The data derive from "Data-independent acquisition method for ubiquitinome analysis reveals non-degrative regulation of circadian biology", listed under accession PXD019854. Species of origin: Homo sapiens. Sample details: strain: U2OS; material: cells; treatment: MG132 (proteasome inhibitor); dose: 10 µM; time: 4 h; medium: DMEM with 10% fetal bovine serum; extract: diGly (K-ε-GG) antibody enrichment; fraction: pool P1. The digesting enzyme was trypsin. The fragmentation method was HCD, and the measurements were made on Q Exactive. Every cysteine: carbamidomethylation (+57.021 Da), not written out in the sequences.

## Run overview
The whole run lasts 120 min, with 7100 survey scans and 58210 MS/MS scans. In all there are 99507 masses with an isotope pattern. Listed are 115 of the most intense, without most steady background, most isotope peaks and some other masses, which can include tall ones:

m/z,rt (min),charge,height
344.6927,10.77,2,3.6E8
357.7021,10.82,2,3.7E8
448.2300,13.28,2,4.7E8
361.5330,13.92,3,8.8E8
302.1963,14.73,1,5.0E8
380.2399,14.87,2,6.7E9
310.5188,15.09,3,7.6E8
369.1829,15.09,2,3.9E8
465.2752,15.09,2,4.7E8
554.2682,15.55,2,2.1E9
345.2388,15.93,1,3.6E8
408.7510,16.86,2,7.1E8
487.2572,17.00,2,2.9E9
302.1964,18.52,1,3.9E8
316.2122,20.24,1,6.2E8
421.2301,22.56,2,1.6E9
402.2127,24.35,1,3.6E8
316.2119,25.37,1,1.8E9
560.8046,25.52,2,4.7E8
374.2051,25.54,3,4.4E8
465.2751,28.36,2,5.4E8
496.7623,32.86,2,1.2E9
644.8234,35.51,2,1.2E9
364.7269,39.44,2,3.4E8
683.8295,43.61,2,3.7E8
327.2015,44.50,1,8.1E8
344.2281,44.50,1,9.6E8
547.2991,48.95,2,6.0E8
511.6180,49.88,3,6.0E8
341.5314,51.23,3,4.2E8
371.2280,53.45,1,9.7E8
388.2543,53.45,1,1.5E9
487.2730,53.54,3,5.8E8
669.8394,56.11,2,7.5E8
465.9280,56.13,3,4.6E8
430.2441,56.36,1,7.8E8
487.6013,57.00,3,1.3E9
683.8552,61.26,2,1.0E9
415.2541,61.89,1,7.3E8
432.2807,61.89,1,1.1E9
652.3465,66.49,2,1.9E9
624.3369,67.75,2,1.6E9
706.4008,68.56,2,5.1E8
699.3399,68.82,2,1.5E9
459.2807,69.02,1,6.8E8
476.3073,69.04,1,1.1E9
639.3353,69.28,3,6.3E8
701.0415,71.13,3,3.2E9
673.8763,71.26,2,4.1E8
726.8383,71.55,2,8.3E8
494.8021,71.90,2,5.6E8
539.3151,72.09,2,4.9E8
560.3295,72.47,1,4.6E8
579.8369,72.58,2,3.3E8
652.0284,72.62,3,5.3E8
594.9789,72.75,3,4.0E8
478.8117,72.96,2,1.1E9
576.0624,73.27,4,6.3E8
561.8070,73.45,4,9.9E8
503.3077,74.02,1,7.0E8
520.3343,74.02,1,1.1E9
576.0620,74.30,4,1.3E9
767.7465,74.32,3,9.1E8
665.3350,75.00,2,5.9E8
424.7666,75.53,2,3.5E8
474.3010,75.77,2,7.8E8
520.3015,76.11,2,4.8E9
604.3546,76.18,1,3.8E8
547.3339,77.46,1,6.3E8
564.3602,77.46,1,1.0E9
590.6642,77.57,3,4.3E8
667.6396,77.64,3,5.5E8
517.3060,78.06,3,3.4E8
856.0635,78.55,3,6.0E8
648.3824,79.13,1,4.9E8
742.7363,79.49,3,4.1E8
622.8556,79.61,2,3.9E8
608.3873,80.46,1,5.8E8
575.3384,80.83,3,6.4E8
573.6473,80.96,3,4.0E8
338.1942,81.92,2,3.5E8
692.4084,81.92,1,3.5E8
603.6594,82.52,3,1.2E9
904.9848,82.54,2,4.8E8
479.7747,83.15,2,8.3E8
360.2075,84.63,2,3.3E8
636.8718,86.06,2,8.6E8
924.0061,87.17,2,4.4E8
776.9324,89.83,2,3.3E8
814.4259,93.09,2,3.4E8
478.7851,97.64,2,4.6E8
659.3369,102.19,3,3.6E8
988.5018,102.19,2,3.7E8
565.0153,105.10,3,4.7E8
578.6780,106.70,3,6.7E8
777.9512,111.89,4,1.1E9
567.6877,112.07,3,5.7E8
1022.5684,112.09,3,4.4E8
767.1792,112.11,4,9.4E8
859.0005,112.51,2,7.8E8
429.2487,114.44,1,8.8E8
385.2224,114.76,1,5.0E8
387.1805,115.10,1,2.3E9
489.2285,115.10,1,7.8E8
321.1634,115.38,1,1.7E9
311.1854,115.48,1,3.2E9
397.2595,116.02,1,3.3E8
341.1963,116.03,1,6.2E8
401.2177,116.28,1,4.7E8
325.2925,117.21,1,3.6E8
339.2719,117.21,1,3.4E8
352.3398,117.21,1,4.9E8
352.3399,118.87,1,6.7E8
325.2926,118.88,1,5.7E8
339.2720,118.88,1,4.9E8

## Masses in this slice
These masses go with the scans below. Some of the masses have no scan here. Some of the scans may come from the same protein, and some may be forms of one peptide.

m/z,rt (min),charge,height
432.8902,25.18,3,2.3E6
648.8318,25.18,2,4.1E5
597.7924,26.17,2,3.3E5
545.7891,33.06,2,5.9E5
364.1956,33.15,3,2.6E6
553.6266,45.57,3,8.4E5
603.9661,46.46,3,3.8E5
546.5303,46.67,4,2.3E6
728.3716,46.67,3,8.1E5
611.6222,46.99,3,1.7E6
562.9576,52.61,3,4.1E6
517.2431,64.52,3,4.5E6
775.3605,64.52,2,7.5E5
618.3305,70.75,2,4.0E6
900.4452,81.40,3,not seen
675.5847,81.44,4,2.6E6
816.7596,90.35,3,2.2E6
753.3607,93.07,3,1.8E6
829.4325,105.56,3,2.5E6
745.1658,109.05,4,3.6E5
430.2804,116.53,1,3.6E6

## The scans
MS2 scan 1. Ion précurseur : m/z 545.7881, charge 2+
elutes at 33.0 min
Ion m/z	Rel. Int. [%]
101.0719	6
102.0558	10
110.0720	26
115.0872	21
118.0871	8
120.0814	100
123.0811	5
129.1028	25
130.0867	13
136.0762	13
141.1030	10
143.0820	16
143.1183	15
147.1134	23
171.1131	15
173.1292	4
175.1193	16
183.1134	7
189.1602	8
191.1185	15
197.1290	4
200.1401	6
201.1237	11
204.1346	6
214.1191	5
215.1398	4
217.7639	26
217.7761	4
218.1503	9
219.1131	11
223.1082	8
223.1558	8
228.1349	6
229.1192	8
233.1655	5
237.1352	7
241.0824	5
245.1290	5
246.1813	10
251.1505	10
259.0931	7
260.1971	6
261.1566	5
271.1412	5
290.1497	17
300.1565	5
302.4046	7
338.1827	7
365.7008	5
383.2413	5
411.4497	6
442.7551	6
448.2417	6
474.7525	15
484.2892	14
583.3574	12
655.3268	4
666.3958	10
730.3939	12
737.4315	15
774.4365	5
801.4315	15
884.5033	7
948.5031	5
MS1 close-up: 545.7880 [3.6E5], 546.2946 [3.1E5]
Peptide: AAFAM(ox)VTHVK (prob. 99%)
From: Transformation/transcription domain-associated protein (TRRAP, Q9Y4A5)
Ions assigned: 147.1134 y1 | 246.1813 y2 | 383.2413 y3 | 484.2892 y4 | 583.3574 y5 | 730.3939 y6 | 365.7008 y6 2+ | 801.4315 y7 | 948.5031 y8 | 474.7525 y8 2+ | 143.0820 b2 | 290.1497 b3 | 129.1028 y1-H2O | 130.0867 y1-NH3 | 666.3958 y6-CH4SO | 737.4315 y7-CH4SO | 884.5033 y8-CH4SO | 442.7551 y8-CH4SO 2+ | 115.0872 a2 | 173.1292 int VT-CO | 183.1134 int VT-H2O | 191.1185 int AF-CO | 201.1237 int VT | 219.1131 int AF | 237.1352 int HV | 338.1827 int VTH | 110.0720 H immonium | 120.0814 F immonium

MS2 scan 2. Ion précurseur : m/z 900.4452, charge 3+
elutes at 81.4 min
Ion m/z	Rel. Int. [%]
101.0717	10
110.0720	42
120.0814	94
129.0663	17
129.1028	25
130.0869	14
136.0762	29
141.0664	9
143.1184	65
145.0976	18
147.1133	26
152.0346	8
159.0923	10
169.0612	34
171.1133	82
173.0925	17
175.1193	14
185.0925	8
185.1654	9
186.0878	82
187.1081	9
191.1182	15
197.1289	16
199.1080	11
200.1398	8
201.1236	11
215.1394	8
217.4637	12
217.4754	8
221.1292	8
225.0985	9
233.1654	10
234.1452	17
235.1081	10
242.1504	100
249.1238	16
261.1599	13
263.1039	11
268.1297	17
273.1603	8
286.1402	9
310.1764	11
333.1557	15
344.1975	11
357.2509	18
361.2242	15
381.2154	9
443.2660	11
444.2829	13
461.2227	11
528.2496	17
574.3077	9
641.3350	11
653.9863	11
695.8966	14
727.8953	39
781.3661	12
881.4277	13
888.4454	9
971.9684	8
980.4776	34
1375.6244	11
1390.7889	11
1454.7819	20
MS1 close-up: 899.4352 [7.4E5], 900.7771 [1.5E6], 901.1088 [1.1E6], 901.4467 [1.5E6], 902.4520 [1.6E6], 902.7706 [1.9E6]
Peptide: GQFTTDFDFSVPGSM(ox)K(gg)LHNLISK (prob. 60%)
From: Transformation/transcription domain-associated protein (TRRAP, Q9Y4A5), if the peptide is right
Ions assigned: 147.1133 y1 | 234.1452 y2 | 1454.7819 y12 | 727.8953 y12 2+ | 186.0878 b2 | 333.1557 b3 | 129.1028 y1-H2O | 130.0869 y1-NH3 | 1390.7889 y12-CH4SO | 695.8966 y12-CH4SO 2+ | 169.0612 b2-NH3 | 101.0717 Q immonium | 110.0720 H immonium | 120.0814 F immonium

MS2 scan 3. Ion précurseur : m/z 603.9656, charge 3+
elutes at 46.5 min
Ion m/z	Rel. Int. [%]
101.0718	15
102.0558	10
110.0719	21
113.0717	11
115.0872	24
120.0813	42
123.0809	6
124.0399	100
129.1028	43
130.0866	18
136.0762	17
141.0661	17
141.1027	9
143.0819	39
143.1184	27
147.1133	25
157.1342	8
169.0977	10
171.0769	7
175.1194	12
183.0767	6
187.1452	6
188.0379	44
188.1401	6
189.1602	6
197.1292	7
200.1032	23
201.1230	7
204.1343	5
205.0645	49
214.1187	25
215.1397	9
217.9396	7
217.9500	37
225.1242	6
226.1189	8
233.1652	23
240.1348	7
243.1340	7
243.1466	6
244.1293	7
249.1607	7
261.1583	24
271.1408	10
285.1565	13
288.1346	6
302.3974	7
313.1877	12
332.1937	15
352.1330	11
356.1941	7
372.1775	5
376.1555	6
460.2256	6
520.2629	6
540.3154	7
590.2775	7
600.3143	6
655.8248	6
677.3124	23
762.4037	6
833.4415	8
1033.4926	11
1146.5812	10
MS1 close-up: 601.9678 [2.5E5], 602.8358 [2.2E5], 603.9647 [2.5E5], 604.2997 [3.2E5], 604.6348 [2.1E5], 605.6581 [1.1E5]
Peptide: GM(ox)FLAQINK(gg)SEEANK (prob. 99%)
From: Transformation/transcription domain-associated protein (TRRAP, Q9Y4A5)
Ions assigned: 147.1133 y1 | 261.1583 y2 | 332.1937 y3 | 590.2775 y5 | 677.3124 y6 | 460.2256 y7 2+ | 1033.4926 y8 | 1146.5812 y9 | 205.0645 b2 | 352.1330 b3 | 129.1028 y1-H2O | 130.0866 y1-NH3 | 243.1466 y2-H2O | 244.1293 y2-NH3 | 141.0661 b2-CH4SO | 288.1346 b3-CH4SO | 600.3143 b6-CH4SO | 313.1877 int LAQ | 356.1941 int QIN | 101.0718 Q immonium | 102.0558 E immonium | 120.0813 F immonium

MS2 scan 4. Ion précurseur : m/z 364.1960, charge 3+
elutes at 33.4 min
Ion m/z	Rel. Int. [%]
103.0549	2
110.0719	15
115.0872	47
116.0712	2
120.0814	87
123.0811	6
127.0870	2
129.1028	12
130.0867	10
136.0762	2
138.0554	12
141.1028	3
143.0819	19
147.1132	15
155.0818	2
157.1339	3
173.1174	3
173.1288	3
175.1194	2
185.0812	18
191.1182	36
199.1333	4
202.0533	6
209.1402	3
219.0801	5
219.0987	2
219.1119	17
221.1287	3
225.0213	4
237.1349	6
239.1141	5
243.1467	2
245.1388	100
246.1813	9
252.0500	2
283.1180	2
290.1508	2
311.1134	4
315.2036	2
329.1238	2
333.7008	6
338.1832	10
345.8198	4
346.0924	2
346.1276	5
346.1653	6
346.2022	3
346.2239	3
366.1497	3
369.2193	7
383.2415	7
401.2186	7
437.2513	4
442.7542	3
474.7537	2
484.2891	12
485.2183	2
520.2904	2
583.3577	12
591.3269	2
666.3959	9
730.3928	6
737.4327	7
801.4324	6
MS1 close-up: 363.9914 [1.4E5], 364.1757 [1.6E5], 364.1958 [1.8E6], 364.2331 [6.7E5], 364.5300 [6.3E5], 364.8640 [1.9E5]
The same neutral mass as scan 1, at another charge and at about the same time. The peaks in common include that scan's y1, y2, y3, y4, y5, y6, y7 and y8 2+.
Peptide: AAFAM(ox)VTHVK (prob. 99%)
From: Transformation/transcription domain-associated protein (TRRAP, Q9Y4A5)
Ions assigned: 147.1132 y1 | 246.1813 y2 | 383.2415 y3 | 484.2891 y4 | 583.3577 y5 | 730.3928 y6 | 801.4324 y7 | 401.2186 y7 2+ | 474.7537 y8 2+ | 143.0819 b2 | 290.1508 b3 | 129.1028 y1-H2O | 130.0867 y1-NH3 | 666.3959 y6-CH4SO | 737.4327 y7-CH4SO | 369.2193 y7-CH4SO 2+ | 442.7542 y8-CH4SO 2+ | 115.0872 a2 | 191.1182 int AF-CO | 209.1402 int HV-CO | 219.0801 int AM(ox) | 219.1119 int AF | 237.1349 int HV | 239.1141 int TH | 338.1832 int VTH | 366.1497 int FAM(ox) | 437.2513 int VTHV | 485.2183 int M(ox)VTH | 110.0719 H immonium | 120.0814 F immonium

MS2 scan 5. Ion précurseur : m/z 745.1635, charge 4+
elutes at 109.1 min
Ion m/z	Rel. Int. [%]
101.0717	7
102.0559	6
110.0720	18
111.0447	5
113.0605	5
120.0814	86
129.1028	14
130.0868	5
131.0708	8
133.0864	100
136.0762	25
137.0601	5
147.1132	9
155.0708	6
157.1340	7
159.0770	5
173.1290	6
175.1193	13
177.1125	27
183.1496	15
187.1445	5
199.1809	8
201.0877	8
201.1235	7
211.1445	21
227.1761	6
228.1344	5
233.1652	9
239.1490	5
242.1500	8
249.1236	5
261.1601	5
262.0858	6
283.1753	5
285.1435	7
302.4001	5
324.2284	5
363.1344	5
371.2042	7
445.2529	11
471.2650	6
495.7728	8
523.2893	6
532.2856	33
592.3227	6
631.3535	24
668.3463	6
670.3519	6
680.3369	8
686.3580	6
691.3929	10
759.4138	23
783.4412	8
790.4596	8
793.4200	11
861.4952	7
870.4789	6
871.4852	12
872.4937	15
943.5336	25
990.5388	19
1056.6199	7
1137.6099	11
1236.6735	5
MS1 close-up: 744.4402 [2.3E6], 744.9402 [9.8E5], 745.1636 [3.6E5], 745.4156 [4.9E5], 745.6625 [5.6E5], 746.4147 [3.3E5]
Peptide: LNIHNVVAEFVPLIM(ox)NTIAIQVSAQAR (prob. 99%)
From: Transformation/transcription domain-associated protein (TRRAP, Q9Y4A5)
Ions assigned: 175.1193 y1 | 445.2529 y4 | 532.2856 y5 | 631.3535 y6 | 759.4138 y7 | 872.4937 y8 | 943.5336 y9 | 1056.6199 y10 | 871.4852 y16 2+ | 228.1344 b2 | 592.3227 b5 | 691.3929 b6 | 790.4596 b7 | 861.4952 b8 | 990.5388 b9 | 495.7728 b9 2+ | 1137.6099 b10 | 1236.6735 b11 | 371.2042 y7-H2O 2+ | 159.0770 int SA | 183.1496 int PL-CO | 199.1809 int LI-CO | 201.0877 int AE | 211.1445 int PL | 227.1761 int LI | 242.1500 int IQ | 262.0858 int M(ox)N | 324.2284 int PLI | 363.1344 int M(ox)NT | 471.2650 int PLIM(ox) | 686.3580 int PLIM(ox)NT | 101.0717 Q immonium | 102.0559 E immonium | 110.0720 H immonium | 120.0814 F immonium

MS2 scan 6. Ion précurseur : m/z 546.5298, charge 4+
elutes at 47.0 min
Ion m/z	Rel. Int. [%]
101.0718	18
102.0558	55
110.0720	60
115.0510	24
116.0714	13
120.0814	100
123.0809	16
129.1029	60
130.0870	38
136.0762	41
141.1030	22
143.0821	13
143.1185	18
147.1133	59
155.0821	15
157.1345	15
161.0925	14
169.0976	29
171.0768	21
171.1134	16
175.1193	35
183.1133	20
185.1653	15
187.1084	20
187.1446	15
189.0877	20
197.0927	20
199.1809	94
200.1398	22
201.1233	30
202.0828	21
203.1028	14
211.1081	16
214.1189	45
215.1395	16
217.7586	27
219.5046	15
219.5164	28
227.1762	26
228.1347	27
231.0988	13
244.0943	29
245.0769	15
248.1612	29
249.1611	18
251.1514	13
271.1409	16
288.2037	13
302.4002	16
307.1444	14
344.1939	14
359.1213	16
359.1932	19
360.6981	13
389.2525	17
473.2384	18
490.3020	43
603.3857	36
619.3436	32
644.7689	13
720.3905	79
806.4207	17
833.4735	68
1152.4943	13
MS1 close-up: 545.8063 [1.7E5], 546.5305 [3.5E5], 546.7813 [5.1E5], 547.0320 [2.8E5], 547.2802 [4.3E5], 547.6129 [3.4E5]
Peptide: VNLNHEVSNEDVLTK(gg)ETK (prob. 90%)
From: FAST kinase domain-containing protein 2, mitochondrial (FASTKD2, Q9NYY8)
Ions assigned: 147.1133 y1 | 248.1612 y2 | 619.3436 y4 | 720.3905 y5 | 360.6981 y5 2+ | 833.4735 y6 | 214.1189 b2 | 806.4207 b7 | 129.1029 y1-H2O | 130.0870 y1-NH3 | 116.0714 y2-NH3 2+ | 359.1932 y3-H2O | 197.0927 b2-NH3 | 359.1213 int NED | 473.2384 int TK(gg)E | 102.0558 E immonium | 110.0720 H immonium

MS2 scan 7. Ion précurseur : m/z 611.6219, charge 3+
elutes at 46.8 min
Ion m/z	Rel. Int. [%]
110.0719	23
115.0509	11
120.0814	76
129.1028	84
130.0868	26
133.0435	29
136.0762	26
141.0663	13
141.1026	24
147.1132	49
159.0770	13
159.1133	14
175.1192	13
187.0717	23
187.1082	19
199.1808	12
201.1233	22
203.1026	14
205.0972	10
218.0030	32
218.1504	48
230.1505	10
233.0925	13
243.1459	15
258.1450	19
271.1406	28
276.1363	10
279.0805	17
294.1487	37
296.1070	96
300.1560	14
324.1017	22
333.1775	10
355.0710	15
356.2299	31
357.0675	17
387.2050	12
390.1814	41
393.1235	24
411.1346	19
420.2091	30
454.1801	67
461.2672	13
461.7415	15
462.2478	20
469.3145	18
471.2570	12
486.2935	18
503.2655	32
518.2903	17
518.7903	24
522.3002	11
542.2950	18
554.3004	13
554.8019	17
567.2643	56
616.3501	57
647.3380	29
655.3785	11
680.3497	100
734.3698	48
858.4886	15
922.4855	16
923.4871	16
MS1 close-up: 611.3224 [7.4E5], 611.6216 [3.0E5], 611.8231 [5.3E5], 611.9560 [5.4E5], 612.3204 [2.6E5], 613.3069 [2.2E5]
Peptide: CYSVAFEK(gg)SGAVSDAK (prob. 99%)
From: Transformation/transcription domain-associated protein (TRRAP, Q9Y4A5)
Ions assigned: 147.1132 y1 | 218.1504 y2 | 333.1775 y3 | 420.2091 y4 | 647.3380 y7 | 734.3698 y8 | 324.1017 b2 | 411.1346 b3 | 129.1028 y1-H2O | 130.0868 y1-NH3 | 201.1233 y2-NH3 | 393.1235 b3-H2O | 133.0435 a1 | 296.1070 a2 | 258.1450 int SVA | 120.0814 F immonium | 136.0762 Y immonium

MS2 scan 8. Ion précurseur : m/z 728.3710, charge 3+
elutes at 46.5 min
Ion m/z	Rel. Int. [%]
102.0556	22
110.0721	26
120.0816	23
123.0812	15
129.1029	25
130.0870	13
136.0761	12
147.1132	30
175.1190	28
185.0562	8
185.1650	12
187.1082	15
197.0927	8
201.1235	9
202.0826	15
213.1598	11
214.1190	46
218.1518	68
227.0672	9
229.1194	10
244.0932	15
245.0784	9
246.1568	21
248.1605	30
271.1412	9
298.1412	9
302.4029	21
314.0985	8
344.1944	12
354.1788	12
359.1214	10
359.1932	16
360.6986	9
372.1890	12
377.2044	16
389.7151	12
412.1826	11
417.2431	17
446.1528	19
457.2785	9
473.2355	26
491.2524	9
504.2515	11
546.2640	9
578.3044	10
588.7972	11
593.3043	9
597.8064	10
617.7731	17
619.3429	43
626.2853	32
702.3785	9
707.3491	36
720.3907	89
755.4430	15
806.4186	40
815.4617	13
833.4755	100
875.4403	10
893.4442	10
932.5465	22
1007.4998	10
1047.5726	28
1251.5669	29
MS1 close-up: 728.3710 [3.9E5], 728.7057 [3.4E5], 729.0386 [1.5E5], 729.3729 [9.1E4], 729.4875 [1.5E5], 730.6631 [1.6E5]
The same neutral mass as scan 6, at another charge and at about the same time. The peaks in common include scan 6's b2, b7, y1, y2, y4, y5, y5 2+ and y6.
Peptide: VNLNHEVSNEDVLTK(gg)ETK (prob. 99%)
From: FAST kinase domain-containing protein 2, mitochondrial (FASTKD2, Q9NYY8)
Ions assigned: 147.1132 y1 | 248.1605 y2 | 377.2044 y3 | 619.3429 y4 | 720.3907 y5 | 360.6986 y5 2+ | 833.4755 y6 | 417.2431 y6 2+ | 932.5465 y7 | 1047.5726 y8 | 214.1190 b2 | 578.3044 b5 | 707.3491 b6 | 354.1788 b6 2+ | 806.4186 b7 | 893.4442 b8 | 1007.4998 b9 | 504.2515 b9 2+ | 1251.5669 b11 | 626.2853 b11 2+ | 129.1029 y1-H2O | 130.0870 y1-NH3 | 359.1932 y3-H2O | 702.3785 y5-H2O | 815.4617 y6-H2O | 197.0927 b2-NH3 | 875.4403 b8-H2O | 617.7731 b11-NH3 2+ | 185.1650 int VL-CO | 187.1082 int VS | 201.1235 int EV-CO | 202.0826 int SN | 213.1598 int VL | 227.0672 int ED-H2O | 229.1194 int EV | 244.0932 int NE | 245.0784 int ED | 344.1944 int TK(gg) | 359.1214 int NED | 372.1890 int K(gg)E | 446.1528 int SNED | 457.2785 int LTK(gg) | 473.2355 int TK(gg)E | 102.0556 E immonium | 110.0721 H immonium

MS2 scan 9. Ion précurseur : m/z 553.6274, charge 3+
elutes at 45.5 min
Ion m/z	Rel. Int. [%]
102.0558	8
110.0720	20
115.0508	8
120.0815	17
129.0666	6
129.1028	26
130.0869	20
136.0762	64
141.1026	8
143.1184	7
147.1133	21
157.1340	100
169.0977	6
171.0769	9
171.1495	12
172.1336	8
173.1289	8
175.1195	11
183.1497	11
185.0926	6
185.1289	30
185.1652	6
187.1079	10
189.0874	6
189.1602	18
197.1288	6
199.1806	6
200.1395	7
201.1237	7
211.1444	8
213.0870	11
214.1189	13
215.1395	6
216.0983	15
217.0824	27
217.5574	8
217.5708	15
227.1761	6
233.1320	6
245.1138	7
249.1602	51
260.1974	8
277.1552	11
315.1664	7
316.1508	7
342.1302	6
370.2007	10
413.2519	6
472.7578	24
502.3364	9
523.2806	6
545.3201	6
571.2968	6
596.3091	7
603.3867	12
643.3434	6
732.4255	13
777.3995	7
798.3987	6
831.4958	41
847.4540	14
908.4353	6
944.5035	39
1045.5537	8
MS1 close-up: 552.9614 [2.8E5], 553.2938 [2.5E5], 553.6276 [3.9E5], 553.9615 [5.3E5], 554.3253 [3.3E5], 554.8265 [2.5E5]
Peptide: ALTDVNTPDETK(gg)LK (prob. 99%)
From: Transformation/transcription domain-associated protein (TRRAP, Q9Y4A5)
Ions assigned: 147.1133 y1 | 260.1974 y2 | 502.3364 y3 | 603.3867 y4 | 732.4255 y5 | 847.4540 y6 | 944.5035 y7 | 472.7578 y7 2+ | 1045.5537 y8 | 523.2806 y8 2+ | 185.1289 b2 | 129.1028 y1-H2O | 130.0869 y1-NH3 | 571.2968 y9-H2O 2+ | 596.3091 b6-H2O | 157.1340 a2 | 315.1664 int VNT | 316.1508 int TDV | 342.1302 int PDE | 798.3987 int PDETK(gg)L | 102.0558 E immonium

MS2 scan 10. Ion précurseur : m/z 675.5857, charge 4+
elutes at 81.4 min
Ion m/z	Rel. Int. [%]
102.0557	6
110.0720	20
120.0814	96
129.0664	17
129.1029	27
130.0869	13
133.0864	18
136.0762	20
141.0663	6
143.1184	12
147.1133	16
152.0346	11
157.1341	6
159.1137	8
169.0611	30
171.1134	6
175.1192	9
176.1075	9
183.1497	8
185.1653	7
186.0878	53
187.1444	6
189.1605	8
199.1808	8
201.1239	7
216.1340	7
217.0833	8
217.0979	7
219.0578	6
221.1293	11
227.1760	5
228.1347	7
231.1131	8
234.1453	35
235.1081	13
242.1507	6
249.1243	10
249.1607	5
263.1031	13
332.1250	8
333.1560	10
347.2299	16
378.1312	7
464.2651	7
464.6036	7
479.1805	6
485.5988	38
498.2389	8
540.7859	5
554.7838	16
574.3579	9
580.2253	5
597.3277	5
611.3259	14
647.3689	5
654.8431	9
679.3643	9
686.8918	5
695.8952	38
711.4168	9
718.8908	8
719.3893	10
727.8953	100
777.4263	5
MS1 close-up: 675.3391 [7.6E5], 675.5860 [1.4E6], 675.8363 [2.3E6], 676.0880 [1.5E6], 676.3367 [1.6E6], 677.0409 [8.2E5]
Peptide: GQFTTDFDFSVPGSM(ox)K(gg)LHNLISK (prob. 90%)
From: Transformation/transcription domain-associated protein (TRRAP, Q9Y4A5)
Ions assigned: 147.1133 y1 | 234.1453 y2 | 347.2299 y3 | 574.3579 y5 | 711.4168 y6 | 679.3643 y11 2+ | 727.8953 y12 2+ | 485.5988 y12 3+ | 777.4263 y13 2+ | 186.0878 b2 | 333.1560 b3 | 129.1029 y1-H2O | 130.0869 y1-NH3 | 216.1340 y2-H2O | 647.3689 y11-CH4SO 2+ | 695.8952 y12-CH4SO 2+ | 718.8908 y12-H2O 2+ | 169.0611 b2-NH3 | 199.1808 int LI-CO | 201.1239 int IS | 217.0833 int TD | 217.0979 int FS-H2O | 221.1293 int FT-CO | 227.1760 int LI | 228.1347 int NL | 231.1131 int FT-H2O | 235.1081 int FS | 249.1243 int FT | 263.1031 int DF | 378.1312 int DFD | 479.1805 int TDFD | 110.0720 H immonium | 120.0814 F immonium | 719.3893 y12-H2O 2+ M+1

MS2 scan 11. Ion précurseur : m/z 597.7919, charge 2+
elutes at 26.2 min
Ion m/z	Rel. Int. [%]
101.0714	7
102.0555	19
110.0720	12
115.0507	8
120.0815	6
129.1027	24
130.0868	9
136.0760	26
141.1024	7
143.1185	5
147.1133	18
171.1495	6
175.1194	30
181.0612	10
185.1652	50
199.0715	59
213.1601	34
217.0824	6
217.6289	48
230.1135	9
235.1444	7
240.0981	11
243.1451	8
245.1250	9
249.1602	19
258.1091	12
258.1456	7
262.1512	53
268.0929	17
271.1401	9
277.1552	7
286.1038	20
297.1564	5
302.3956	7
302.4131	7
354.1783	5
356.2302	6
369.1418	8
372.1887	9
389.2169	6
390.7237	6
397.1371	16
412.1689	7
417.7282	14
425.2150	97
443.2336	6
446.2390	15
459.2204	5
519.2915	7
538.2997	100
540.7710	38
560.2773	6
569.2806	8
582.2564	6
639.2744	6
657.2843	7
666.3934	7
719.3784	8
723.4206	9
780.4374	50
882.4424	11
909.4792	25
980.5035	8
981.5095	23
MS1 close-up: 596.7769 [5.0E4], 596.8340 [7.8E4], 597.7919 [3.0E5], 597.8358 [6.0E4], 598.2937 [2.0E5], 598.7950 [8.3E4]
Peptide: unknown

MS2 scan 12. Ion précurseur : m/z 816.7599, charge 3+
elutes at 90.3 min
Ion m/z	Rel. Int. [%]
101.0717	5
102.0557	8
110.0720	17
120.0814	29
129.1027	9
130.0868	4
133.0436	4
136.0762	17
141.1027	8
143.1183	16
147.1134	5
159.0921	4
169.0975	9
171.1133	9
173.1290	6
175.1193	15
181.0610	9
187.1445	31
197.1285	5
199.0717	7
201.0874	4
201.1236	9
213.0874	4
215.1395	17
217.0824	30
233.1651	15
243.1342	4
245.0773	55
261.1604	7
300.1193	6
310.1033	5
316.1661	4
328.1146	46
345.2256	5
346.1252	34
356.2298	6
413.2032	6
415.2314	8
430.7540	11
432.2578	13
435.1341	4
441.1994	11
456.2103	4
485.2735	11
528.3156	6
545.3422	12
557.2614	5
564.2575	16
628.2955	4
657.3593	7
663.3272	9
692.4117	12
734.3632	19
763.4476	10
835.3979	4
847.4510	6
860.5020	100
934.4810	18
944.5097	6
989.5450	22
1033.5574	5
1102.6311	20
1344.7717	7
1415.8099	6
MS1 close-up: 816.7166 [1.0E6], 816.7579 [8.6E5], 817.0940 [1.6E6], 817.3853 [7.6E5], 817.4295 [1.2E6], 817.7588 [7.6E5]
Peptide: DETLSGSELTAK(gg)LEPAFLSGLR (prob. 99%)
From: Transformation/transcription domain-associated protein (TRRAP, Q9Y4A5)
Ions assigned: 175.1193 y1 | 345.2256 y3 | 432.2578 y4 | 545.3422 y5 | 692.4117 y6 | 763.4476 y7 | 860.5020 y8 | 430.7540 y8 2+ | 989.5450 y9 | 1102.6311 y10 | 1344.7717 y11 | 1415.8099 y12 | 245.0773 b2 | 346.1252 b3 | 415.2314 y4-NH3 | 528.3156 y5-NH3 | 328.1146 b3-H2O | 441.1994 b4-H2O | 217.0824 a2 | 141.1027 int PA-CO | 143.1183 int GL-CO | 169.0975 int PA | 171.1133 int GL | 173.1290 int LS-CO | 187.1445 int TL-CO | 197.1285 int TL-H2O | 201.1236 int LS | 215.1395 int TL | 233.1651 int FL-CO | 243.1342 int EL | 261.1604 int FL | 316.1661 int PAF | 356.2298 int K(gg)L | 485.2735 int K(gg)LE | 102.0557 E immonium | 120.0814 F immonium

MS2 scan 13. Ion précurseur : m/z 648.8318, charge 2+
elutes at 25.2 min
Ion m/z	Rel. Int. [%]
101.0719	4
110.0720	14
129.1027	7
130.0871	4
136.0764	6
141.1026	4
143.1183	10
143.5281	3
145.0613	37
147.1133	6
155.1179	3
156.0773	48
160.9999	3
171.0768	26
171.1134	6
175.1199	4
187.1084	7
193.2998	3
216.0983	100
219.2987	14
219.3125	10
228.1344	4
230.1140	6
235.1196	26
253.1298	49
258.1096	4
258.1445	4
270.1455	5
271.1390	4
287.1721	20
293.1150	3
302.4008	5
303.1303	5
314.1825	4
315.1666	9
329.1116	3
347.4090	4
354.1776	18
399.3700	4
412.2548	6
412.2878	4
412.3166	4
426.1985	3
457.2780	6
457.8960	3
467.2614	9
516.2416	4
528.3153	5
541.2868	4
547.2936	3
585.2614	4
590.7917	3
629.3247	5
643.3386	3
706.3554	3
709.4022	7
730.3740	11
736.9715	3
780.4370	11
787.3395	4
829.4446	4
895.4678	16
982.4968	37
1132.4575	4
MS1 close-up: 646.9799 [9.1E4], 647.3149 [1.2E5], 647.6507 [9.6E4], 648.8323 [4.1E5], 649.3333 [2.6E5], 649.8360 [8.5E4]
Peptide: SGAVSDAK(gg)ITPH (prob. 99%)
From: Transformation/transcription domain-associated protein (TRRAP, Q9Y4A5)
Ions assigned: 156.0773 y1 | 253.1298 y2 | 354.1776 y3 | 467.2614 y4 | 709.4022 y5 | 780.4370 y6 | 895.4678 y7 | 982.4968 y8 | 541.2868 y9 2+ | 145.0613 b2 | 216.0983 b3 | 315.1666 b4 | 235.1196 y2-H2O | 287.1721 a4 | 143.1183 int AV-CO | 171.1134 int AV | 187.1084 int VS | 228.1344 int GAV | 258.1445 int AVS | 314.1825 int AK(gg) | 457.2780 int K(gg)IT | 516.2416 int SDAK(gg) | 528.3153 int AK(gg)IT | 110.0720 H immonium

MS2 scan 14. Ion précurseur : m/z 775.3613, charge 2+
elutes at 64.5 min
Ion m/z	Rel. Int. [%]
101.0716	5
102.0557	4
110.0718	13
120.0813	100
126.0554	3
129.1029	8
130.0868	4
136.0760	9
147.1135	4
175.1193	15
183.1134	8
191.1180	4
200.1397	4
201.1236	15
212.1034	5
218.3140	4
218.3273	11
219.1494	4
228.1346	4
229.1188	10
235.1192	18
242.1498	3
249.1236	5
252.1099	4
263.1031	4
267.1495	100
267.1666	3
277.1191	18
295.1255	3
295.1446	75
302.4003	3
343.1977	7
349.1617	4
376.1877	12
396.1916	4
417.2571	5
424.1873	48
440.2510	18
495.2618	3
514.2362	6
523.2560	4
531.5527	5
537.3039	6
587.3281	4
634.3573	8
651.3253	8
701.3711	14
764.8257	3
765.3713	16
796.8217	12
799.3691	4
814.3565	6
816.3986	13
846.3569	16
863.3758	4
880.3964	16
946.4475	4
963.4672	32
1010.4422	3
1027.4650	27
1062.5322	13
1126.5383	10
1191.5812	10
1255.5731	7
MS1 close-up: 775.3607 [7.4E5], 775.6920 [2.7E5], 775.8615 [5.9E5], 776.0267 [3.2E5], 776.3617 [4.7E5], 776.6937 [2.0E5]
Peptide: FFEVFDNSM(ox)K(gg)R (prob. 99%)
From: Transformation/transcription domain-associated protein (TRRAP, Q9Y4A5)
Ions assigned: 175.1193 y1 | 417.2571 y2 | 651.3253 y4 | 765.3713 y5 | 880.3964 y6 | 1027.4650 y7 | 514.2362 y7 2+ | 1126.5383 y8 | 1255.5731 y9 | 295.1446 b2 | 424.1873 b3 | 523.2560 b4 | 587.3281 y4-CH4SO | 701.3711 y5-CH4SO | 816.3986 y6-CH4SO | 863.3758 y6-NH3 | 963.4672 y7-CH4SO | 1010.4422 y7-NH3 | 1062.5322 y8-CH4SO | 1191.5812 y9-CH4SO | 267.1495 a2 | 396.1916 a3 | 495.2618 a4 | 201.1236 int EV-CO | 229.1188 int EV | 249.1236 int FE-CO | 263.1031 int FD | 277.1191 int FE | 376.1877 int FEV | 102.0557 E immonium | 120.0813 F immonium

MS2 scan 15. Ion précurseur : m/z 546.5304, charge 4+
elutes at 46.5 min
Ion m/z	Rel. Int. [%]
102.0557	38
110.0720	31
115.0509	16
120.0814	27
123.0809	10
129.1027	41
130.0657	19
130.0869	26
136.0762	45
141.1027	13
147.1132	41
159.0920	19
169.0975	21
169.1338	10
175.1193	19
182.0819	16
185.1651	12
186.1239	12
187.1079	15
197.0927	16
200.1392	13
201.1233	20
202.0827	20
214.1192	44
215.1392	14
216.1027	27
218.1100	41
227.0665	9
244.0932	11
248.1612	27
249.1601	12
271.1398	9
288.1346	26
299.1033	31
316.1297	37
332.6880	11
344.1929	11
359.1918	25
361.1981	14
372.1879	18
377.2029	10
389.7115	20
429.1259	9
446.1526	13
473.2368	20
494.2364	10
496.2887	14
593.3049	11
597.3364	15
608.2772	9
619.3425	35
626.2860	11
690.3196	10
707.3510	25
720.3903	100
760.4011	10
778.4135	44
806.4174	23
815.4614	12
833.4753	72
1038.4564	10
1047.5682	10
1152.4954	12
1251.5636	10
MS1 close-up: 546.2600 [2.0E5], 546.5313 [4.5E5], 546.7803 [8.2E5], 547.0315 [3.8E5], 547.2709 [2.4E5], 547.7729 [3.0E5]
The same neutral mass as scan 8, at another charge and at about the same time. The peaks in common include scan 8's b11 2+, y1, y2, y3, y4, y5, y6 and y8.
Peptide: VNLNHEVSNEDVLTK(gg)ETK (prob. 99%)
From: FAST kinase domain-containing protein 2, mitochondrial (FASTKD2, Q9NYY8)
Ions assigned: 147.1132 y1 | 248.1612 y2 | 377.2029 y3 | 619.3425 y4 | 720.3903 y5 | 833.4753 y6 | 1047.5682 y8 | 214.1192 b2 | 707.3510 b6 | 806.4174 b7 | 1251.5636 b11 | 626.2860 b11 2+ | 129.1027 y1-H2O | 130.0869 y1-NH3 | 359.1918 y3-H2O | 815.4614 y6-H2O | 197.0927 b2-NH3 | 690.3196 b6-NH3 | 186.1239 a2 | 446.1526 int SNED | 473.2368 int TK(gg)E | 494.2364 int LNHE | 102.0557 E immonium | 110.0720 H immonium

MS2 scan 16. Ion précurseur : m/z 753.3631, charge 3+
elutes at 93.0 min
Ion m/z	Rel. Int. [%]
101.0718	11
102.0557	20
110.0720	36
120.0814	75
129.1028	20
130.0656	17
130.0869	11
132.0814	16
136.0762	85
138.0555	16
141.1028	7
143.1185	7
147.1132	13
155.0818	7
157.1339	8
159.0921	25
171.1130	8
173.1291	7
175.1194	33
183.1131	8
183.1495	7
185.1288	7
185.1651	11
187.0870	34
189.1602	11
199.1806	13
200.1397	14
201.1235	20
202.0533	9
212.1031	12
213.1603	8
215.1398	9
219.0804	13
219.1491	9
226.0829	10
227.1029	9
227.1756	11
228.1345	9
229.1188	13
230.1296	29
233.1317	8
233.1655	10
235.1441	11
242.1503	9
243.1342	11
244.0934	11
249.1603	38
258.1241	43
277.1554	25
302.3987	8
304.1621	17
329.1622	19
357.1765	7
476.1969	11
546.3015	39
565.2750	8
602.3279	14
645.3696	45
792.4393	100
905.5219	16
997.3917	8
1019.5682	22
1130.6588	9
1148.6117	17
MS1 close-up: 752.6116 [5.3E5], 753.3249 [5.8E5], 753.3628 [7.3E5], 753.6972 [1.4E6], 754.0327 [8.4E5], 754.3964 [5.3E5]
Peptide: AWAM(ox)WGDYLENIFVK(gg)ER (prob. 99%)
From: Transformation/transcription domain-associated protein (TRRAP, Q9Y4A5)
Ions assigned: 175.1194 y1 | 304.1621 y2 | 546.3015 y3 | 645.3696 y4 | 792.4393 y5 | 905.5219 y6 | 1019.5682 y7 | 1148.6117 y8 | 258.1241 b2 | 329.1622 b3 | 476.1969 b4 | 997.3917 b8 | 230.1296 a2 | 200.1397 int NI-CO | 215.1398 int LE-CO | 219.0804 int AM(ox) | 226.0829 int EN-H2O | 228.1345 int NI | 243.1342 int LE | 244.0934 int EN | 249.1603 int YL-CO | 277.1554 int YL | 357.1765 int LEN | 102.0557 E immonium | 120.0814 F immonium | 136.0762 Y immonium | 159.0921 W immonium

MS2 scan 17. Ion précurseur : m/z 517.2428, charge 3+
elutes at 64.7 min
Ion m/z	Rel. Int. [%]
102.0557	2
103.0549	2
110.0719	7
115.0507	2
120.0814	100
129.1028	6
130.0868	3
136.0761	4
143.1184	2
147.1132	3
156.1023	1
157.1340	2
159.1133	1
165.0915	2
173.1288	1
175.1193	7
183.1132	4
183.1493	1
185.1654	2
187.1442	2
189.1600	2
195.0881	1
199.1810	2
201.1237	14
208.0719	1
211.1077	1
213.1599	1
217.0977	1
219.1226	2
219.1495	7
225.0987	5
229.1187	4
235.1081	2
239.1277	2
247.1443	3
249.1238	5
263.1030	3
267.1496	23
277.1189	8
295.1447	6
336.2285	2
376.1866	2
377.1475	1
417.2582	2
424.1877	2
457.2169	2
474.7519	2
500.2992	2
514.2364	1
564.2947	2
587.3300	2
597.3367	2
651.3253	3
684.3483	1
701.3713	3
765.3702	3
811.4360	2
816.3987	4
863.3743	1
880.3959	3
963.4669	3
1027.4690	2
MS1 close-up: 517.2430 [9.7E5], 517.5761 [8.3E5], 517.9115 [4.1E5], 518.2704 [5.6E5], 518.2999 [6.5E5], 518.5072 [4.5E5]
The same neutral mass as scan 14, in a different charge state and at about the same time. The peaks in common include scan 14's b3, y1, y2, y4, y5, y6, y7 and y7 2+.
Peptide: FFEVFDNSM(ox)K(gg)R (prob. 99%)
From: Transformation/transcription domain-associated protein (TRRAP, Q9Y4A5)
Ions assigned: 175.1193 y1 | 417.2582 y2 | 564.2947 y3 | 651.3253 y4 | 765.3702 y5 | 880.3959 y6 | 1027.4690 y7 | 514.2364 y7 2+ | 295.1447 b2 | 424.1877 b3 | 500.2992 y3-CH4SO | 587.3300 y4-CH4SO | 701.3713 y5-CH4SO | 816.3987 y6-CH4SO | 863.3743 y6-NH3 | 963.4669 y7-CH4SO | 267.1496 a2 | 201.1237 int EV-CO | 211.1077 int EV-H2O | 219.1495 int VF-CO | 229.1187 int EV | 235.1081 int FD-CO | 247.1443 int VF | 249.1238 int FE-CO | 263.1030 int FD | 277.1189 int FE | 376.1866 int FEV | 377.1475 int FDN | 102.0557 E immonium | 120.0814 F immonium

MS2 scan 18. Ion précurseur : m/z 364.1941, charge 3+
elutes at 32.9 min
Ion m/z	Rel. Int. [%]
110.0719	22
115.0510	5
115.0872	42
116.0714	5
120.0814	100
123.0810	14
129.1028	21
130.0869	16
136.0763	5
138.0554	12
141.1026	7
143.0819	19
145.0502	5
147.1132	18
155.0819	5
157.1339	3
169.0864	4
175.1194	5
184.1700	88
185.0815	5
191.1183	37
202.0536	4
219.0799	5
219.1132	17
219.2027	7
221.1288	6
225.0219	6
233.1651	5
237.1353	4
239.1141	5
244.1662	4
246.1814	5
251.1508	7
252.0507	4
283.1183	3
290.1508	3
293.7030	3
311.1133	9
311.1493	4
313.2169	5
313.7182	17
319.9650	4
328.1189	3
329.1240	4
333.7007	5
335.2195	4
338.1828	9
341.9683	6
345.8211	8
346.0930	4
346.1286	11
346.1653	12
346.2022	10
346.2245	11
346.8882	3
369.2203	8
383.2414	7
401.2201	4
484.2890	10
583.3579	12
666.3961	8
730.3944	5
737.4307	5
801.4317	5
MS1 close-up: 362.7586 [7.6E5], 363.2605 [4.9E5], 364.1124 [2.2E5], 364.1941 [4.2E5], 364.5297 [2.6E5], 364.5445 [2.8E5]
Same neutral mass as scan 1, in a different charge state and at about the same time. Recurring here: scan 1's b3, y1, y2, y3, y4, y5, y6 and y7.
Peptide: AAFAM(ox)VTHVK (prob. 99%)
From: Transformation/transcription domain-associated protein (TRRAP, Q9Y4A5)
Ions assigned: 147.1132 y1 | 246.1814 y2 | 383.2414 y3 | 484.2890 y4 | 583.3579 y5 | 730.3944 y6 | 801.4317 y7 | 401.2201 y7 2+ | 143.0819 b2 | 290.1508 b3 | 129.1028 y1-H2O | 130.0869 y1-NH3 | 666.3961 y6-CH4SO | 737.4307 y7-CH4SO | 369.2203 y7-CH4SO 2+ | 115.0872 a2 | 338.1828 int VTH | 110.0719 H immonium | 120.0814 F immonium

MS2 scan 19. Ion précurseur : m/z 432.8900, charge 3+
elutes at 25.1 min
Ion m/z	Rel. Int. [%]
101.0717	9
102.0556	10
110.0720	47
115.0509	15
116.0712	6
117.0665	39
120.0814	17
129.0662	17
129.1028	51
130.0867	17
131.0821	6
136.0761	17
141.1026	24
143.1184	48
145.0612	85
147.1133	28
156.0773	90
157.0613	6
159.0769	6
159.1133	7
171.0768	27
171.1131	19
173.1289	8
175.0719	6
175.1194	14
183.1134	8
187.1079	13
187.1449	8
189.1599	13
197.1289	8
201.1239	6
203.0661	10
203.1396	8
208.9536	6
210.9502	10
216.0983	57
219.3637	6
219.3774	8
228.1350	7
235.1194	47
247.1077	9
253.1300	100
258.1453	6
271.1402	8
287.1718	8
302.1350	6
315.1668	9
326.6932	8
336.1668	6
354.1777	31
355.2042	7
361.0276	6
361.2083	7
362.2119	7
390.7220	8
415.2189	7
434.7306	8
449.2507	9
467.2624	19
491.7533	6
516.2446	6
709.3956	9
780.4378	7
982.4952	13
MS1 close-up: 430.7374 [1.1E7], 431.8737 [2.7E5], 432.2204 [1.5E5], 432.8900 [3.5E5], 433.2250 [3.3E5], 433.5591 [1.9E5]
The same neutral mass as scan 13, at another charge and at about the same time. The peaks in common include scan 13's b4, y1, y2, y3, y4, y5, y6 and y8.
Peptide: SGAVSDAK(gg)ITPH (prob. 99%)
From: Transformation/transcription domain-associated protein (TRRAP, Q9Y4A5)
Ions assigned: 156.0773 y1 | 253.1300 y2 | 354.1777 y3 | 467.2624 y4 | 709.3956 y5 | 355.2042 y5 2+ | 780.4378 y6 | 390.7220 y6 2+ | 982.4952 y8 | 491.7533 y8 2+ | 145.0612 b2 | 216.0983 b3 | 315.1668 b4 | 235.1194 y2-H2O | 336.1668 y3-H2O | 449.2507 y4-H2O | 117.0665 a2 | 287.1718 a4 | 101.0717 int GA-CO | 129.0662 int GA | 143.1184 int AV-CO | 159.1133 int VS-CO | 171.1131 int AV | 175.0719 int SD-CO | 187.1079 int VS | 203.0661 int SD | 228.1350 int GAV | 258.1453 int AVS | 302.1350 int VSD | 516.2446 int SDAK(gg) | 110.0720 H immonium

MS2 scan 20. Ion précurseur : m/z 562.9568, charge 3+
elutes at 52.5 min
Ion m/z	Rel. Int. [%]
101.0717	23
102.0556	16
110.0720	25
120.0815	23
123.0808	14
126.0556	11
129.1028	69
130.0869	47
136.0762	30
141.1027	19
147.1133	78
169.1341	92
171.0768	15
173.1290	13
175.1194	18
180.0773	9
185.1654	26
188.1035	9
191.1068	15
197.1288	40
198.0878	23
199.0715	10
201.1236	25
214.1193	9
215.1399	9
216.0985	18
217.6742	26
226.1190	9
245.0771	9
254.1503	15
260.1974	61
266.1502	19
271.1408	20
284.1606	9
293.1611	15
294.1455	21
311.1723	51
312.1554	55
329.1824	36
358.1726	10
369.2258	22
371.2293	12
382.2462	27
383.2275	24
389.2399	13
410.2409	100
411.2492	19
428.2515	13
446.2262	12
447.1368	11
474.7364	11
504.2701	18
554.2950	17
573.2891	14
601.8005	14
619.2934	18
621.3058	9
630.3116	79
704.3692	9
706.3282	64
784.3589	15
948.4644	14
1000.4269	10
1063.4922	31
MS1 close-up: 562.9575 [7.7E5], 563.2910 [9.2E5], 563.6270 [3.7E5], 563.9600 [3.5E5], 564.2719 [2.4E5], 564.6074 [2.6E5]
Peptide: QSLVPVDK(gg)SDDELK (prob. 99%)
From: FAST kinase domain-containing protein 2, mitochondrial (FASTKD2, Q9NYY8)
Ions assigned: 147.1133 y1 | 260.1974 y2 | 389.2399 y3 | 504.2701 y4 | 619.2934 y5 | 706.3282 y6 | 948.4644 y7 | 474.7364 y7 2+ | 1063.4922 y8 | 630.3116 y10 2+ | 216.0985 b2 | 329.1824 b3 | 428.2515 b4 | 129.1028 y1-H2O | 130.0869 y1-NH3 | 371.2293 y3-H2O | 621.3058 y10-H2O 2+ | 198.0878 b2-H2O | 199.0715 b2-NH3 | 311.1723 b3-H2O | 312.1554 b3-NH3 | 410.2409 b4-H2O | 101.0717 a1 | 188.1035 a2 | 169.1341 int VP-CO | 173.1290 int SL-CO | 197.1288 int VP | 201.1236 int SL | 245.0771 int DE | 358.1726 int DK(gg) | 447.1368 int SDDE | 554.2950 int PVDK(gg) | 102.0556 E immonium

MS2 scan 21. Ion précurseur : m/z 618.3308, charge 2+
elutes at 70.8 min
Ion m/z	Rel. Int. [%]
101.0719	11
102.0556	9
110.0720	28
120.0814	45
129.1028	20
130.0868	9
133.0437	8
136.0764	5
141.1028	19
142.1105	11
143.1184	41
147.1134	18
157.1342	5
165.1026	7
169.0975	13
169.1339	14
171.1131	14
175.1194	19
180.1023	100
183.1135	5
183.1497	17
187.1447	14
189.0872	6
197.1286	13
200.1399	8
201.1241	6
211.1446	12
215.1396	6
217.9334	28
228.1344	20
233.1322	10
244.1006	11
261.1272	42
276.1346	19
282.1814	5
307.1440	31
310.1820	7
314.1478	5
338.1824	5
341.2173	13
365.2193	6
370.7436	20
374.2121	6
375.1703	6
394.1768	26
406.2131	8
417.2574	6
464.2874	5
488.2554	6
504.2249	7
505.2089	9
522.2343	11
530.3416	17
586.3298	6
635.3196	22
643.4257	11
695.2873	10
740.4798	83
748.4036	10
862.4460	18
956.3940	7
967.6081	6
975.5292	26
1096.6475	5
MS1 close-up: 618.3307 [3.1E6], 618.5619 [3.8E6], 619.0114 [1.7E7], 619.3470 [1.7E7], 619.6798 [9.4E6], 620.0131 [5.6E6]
Peptide: IM(ox)INILQSCK (prob. 99%)
From: FAST kinase domain-containing protein 2, mitochondrial (FASTKD2, Q9NYY8)
Ions assigned: 147.1134 y1 | 307.1440 y2 | 394.1768 y3 | 522.2343 y4 | 635.3196 y5 | 748.4036 y6 | 862.4460 y7 | 975.5292 y8 | 261.1272 b2 | 374.2121 b3 | 488.2554 b4 | 129.1028 y1-H2O | 130.0868 y1-NH3 | 504.2249 y4-H2O | 505.2089 y4-NH3 | 197.1286 b2-CH4SO | 233.1322 a2 | 586.3298 precursor-CH4SO 2+ | 341.2173 int INI | 375.1703 int M(ox)IN | 101.0719 Q immonium | 133.0437 C(cam) immonium

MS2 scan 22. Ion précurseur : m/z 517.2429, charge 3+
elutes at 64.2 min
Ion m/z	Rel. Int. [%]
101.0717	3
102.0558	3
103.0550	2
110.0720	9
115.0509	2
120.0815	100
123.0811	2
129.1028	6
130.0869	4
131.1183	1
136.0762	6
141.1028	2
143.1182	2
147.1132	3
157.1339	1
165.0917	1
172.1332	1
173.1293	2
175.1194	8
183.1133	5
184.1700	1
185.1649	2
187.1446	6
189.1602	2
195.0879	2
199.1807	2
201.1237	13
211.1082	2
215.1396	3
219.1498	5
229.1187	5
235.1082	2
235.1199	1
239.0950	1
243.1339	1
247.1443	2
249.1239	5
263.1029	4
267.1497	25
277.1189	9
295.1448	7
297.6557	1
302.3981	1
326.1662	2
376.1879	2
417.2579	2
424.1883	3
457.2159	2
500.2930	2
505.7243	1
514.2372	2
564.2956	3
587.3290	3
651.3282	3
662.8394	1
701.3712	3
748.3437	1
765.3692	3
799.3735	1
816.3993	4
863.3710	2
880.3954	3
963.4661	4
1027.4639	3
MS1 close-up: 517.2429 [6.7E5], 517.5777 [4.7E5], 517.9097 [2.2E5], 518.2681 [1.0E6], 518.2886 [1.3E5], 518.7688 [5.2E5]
The same precursor as scan 17. Recurring here: scan 17's y1, y2, y3, y4, y5, y6, y7 and y7 2+.
Peptide: FFEVFDNSM(ox)K(gg)R (prob. 99%)
From: Transformation/transcription domain-associated protein (TRRAP, Q9Y4A5)
Ions assigned: 175.1194 y1 | 417.2579 y2 | 564.2956 y3 | 651.3282 y4 | 326.1662 y4 2+ | 765.3692 y5 | 880.3954 y6 | 1027.4639 y7 | 514.2372 y7 2+ | 295.1448 b2 | 424.1883 b3 | 500.2930 y3-CH4SO | 587.3290 y4-CH4SO | 701.3712 y5-CH4SO | 748.3437 y5-NH3 | 816.3993 y6-CH4SO | 863.3710 y6-NH3 | 963.4661 y7-CH4SO | 505.7243 y7-NH3 2+ | 267.1497 a2 | 201.1237 int EV-CO | 211.1082 int EV-H2O | 219.1498 int VF-CO | 229.1187 int EV | 235.1082 int FD-CO | 247.1443 int VF | 249.1239 int FE-CO | 263.1029 int FD | 277.1189 int FE | 376.1879 int FEV | 102.0558 E immonium | 120.0815 F immonium

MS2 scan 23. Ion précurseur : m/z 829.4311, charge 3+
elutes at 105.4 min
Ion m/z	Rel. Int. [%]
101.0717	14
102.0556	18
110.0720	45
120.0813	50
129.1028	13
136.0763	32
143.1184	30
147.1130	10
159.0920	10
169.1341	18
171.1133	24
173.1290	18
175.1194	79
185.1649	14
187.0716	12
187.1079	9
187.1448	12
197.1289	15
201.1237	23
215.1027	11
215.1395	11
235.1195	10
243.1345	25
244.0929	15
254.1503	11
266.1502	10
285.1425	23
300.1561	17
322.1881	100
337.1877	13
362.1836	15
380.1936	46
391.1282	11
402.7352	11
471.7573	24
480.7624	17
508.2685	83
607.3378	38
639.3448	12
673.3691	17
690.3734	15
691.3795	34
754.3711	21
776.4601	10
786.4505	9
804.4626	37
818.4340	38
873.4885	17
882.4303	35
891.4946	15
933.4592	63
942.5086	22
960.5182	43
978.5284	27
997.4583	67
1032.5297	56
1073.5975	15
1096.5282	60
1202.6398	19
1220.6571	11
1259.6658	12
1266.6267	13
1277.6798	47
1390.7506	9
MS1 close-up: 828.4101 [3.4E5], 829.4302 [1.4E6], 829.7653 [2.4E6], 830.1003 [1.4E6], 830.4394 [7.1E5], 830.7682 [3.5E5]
Peptide: ELHPTLLSSLEGIVDQM(ox)VWFR (prob. 99%)
From: Transformation/transcription domain-associated protein (TRRAP, Q9Y4A5)
Ions assigned: 175.1194 y1 | 322.1881 y2 | 508.2685 y3 | 607.3378 y4 | 754.3711 y5 | 882.4303 y6 | 997.4583 y7 | 1096.5282 y8 | 1266.6267 y10 | 243.1345 b2 | 380.1936 b3 | 691.3795 b6 | 804.4626 b7 | 402.7352 b7 2+ | 891.4946 b8 | 978.5284 b9 | 1220.6571 b11 | 1277.6798 b12 | 639.3448 b12 2+ | 1390.7506 b13 | 690.3734 y5-CH4SO | 818.4340 y6-CH4SO | 933.4592 y7-CH4SO | 1032.5297 y8-CH4SO | 362.1836 b3-H2O | 673.3691 b6-H2O | 337.1877 b6-H2O 2+ | 786.4505 b7-H2O | 873.4885 b8-H2O | 960.5182 b9-H2O | 480.7624 b9-H2O 2+ | 1073.5975 b10-H2O | 1202.6398 b11-H2O | 1259.6658 b12-H2O | 102.0556 a1 | 215.1395 a2 | 143.1184 int GI-CO | 171.1133 int GI | 173.1290 int LS-CO | 187.0716 int EG | 187.1079 int VD-CO | 201.1237 int LS | 215.1027 int VD | 235.1195 int HP | 244.0929 int DQ | 300.1561 int LEG | 391.1282 int DQM(ox) | 101.0717 Q immonium | 110.0720 H immonium | 120.0813 F immonium | 159.0920 W immonium

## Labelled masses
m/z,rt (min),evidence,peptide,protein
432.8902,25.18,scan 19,SGAVSDAK(gg)ITPH,TRRAP
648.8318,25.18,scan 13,SGAVSDAK(gg)ITPH,TRRAP
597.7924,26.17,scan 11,not assigned,-
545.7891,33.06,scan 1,AAFAM(ox)VTHVK,TRRAP
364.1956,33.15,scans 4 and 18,AAFAM(ox)VTHVK,TRRAP
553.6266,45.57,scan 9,ALTDVNTPDETK(gg)LK,TRRAP
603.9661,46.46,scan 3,GM(ox)FLAQINK(gg)SEEANK,TRRAP
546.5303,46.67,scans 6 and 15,VNLNHEVSNEDVLTK(gg)ETK,FASTKD2
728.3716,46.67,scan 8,VNLNHEVSNEDVLTK(gg)ETK,FASTKD2
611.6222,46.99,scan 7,CYSVAFEK(gg)SGAVSDAK,TRRAP
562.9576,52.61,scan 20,QSLVPVDK(gg)SDDELK,FASTKD2
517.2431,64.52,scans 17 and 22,FFEVFDNSM(ox)K(gg)R,TRRAP
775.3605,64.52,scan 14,FFEVFDNSM(ox)K(gg)R,TRRAP
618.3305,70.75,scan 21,IM(ox)INILQSCK,FASTKD2
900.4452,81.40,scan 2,GQFTTDFDFSVPGSM(ox)K(gg)LHNLISK (uncertain),"TRRAP, if the peptide is right"
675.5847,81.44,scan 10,GQFTTDFDFSVPGSM(ox)K(gg)LHNLISK,TRRAP
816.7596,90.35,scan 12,DETLSGSELTAK(gg)LEPAFLSGLR,TRRAP
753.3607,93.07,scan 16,AWAM(ox)WGDYLENIFVK(gg)ER,TRRAP
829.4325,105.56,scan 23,ELHPTLLSSLEGIVDQM(ox)VWFR,TRRAP
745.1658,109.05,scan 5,LNIHNVVAEFVPLIM(ox)NTIAIQVSAQAR,TRRAP
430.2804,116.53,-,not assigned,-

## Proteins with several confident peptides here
- Scans 1, 3, 4, 5, 7, 9, 10, 12, 13, 14, 16, 17, 18, 19, 22 and 23: 11 peptides of Transformation/transcription domain-associated protein (TRRAP, Q9Y4A5). These scans cover residues 27-40, 241-267, 2427-2448, 2458-2468, 2534-2543, 3126-3140, 3155-3171, 3309-3329, 3347-3366 and 3418-3440 of its 3859 residues. Scan 2 may belong here too.
- Scans 6, 8, 15, 20 and 21: 3 peptides of FAST kinase domain-containing protein 2, mitochondrial (FASTKD2, Q9NYY8). These scans cover residues 118-131, 133-150 and 381-390 of its 710 residues.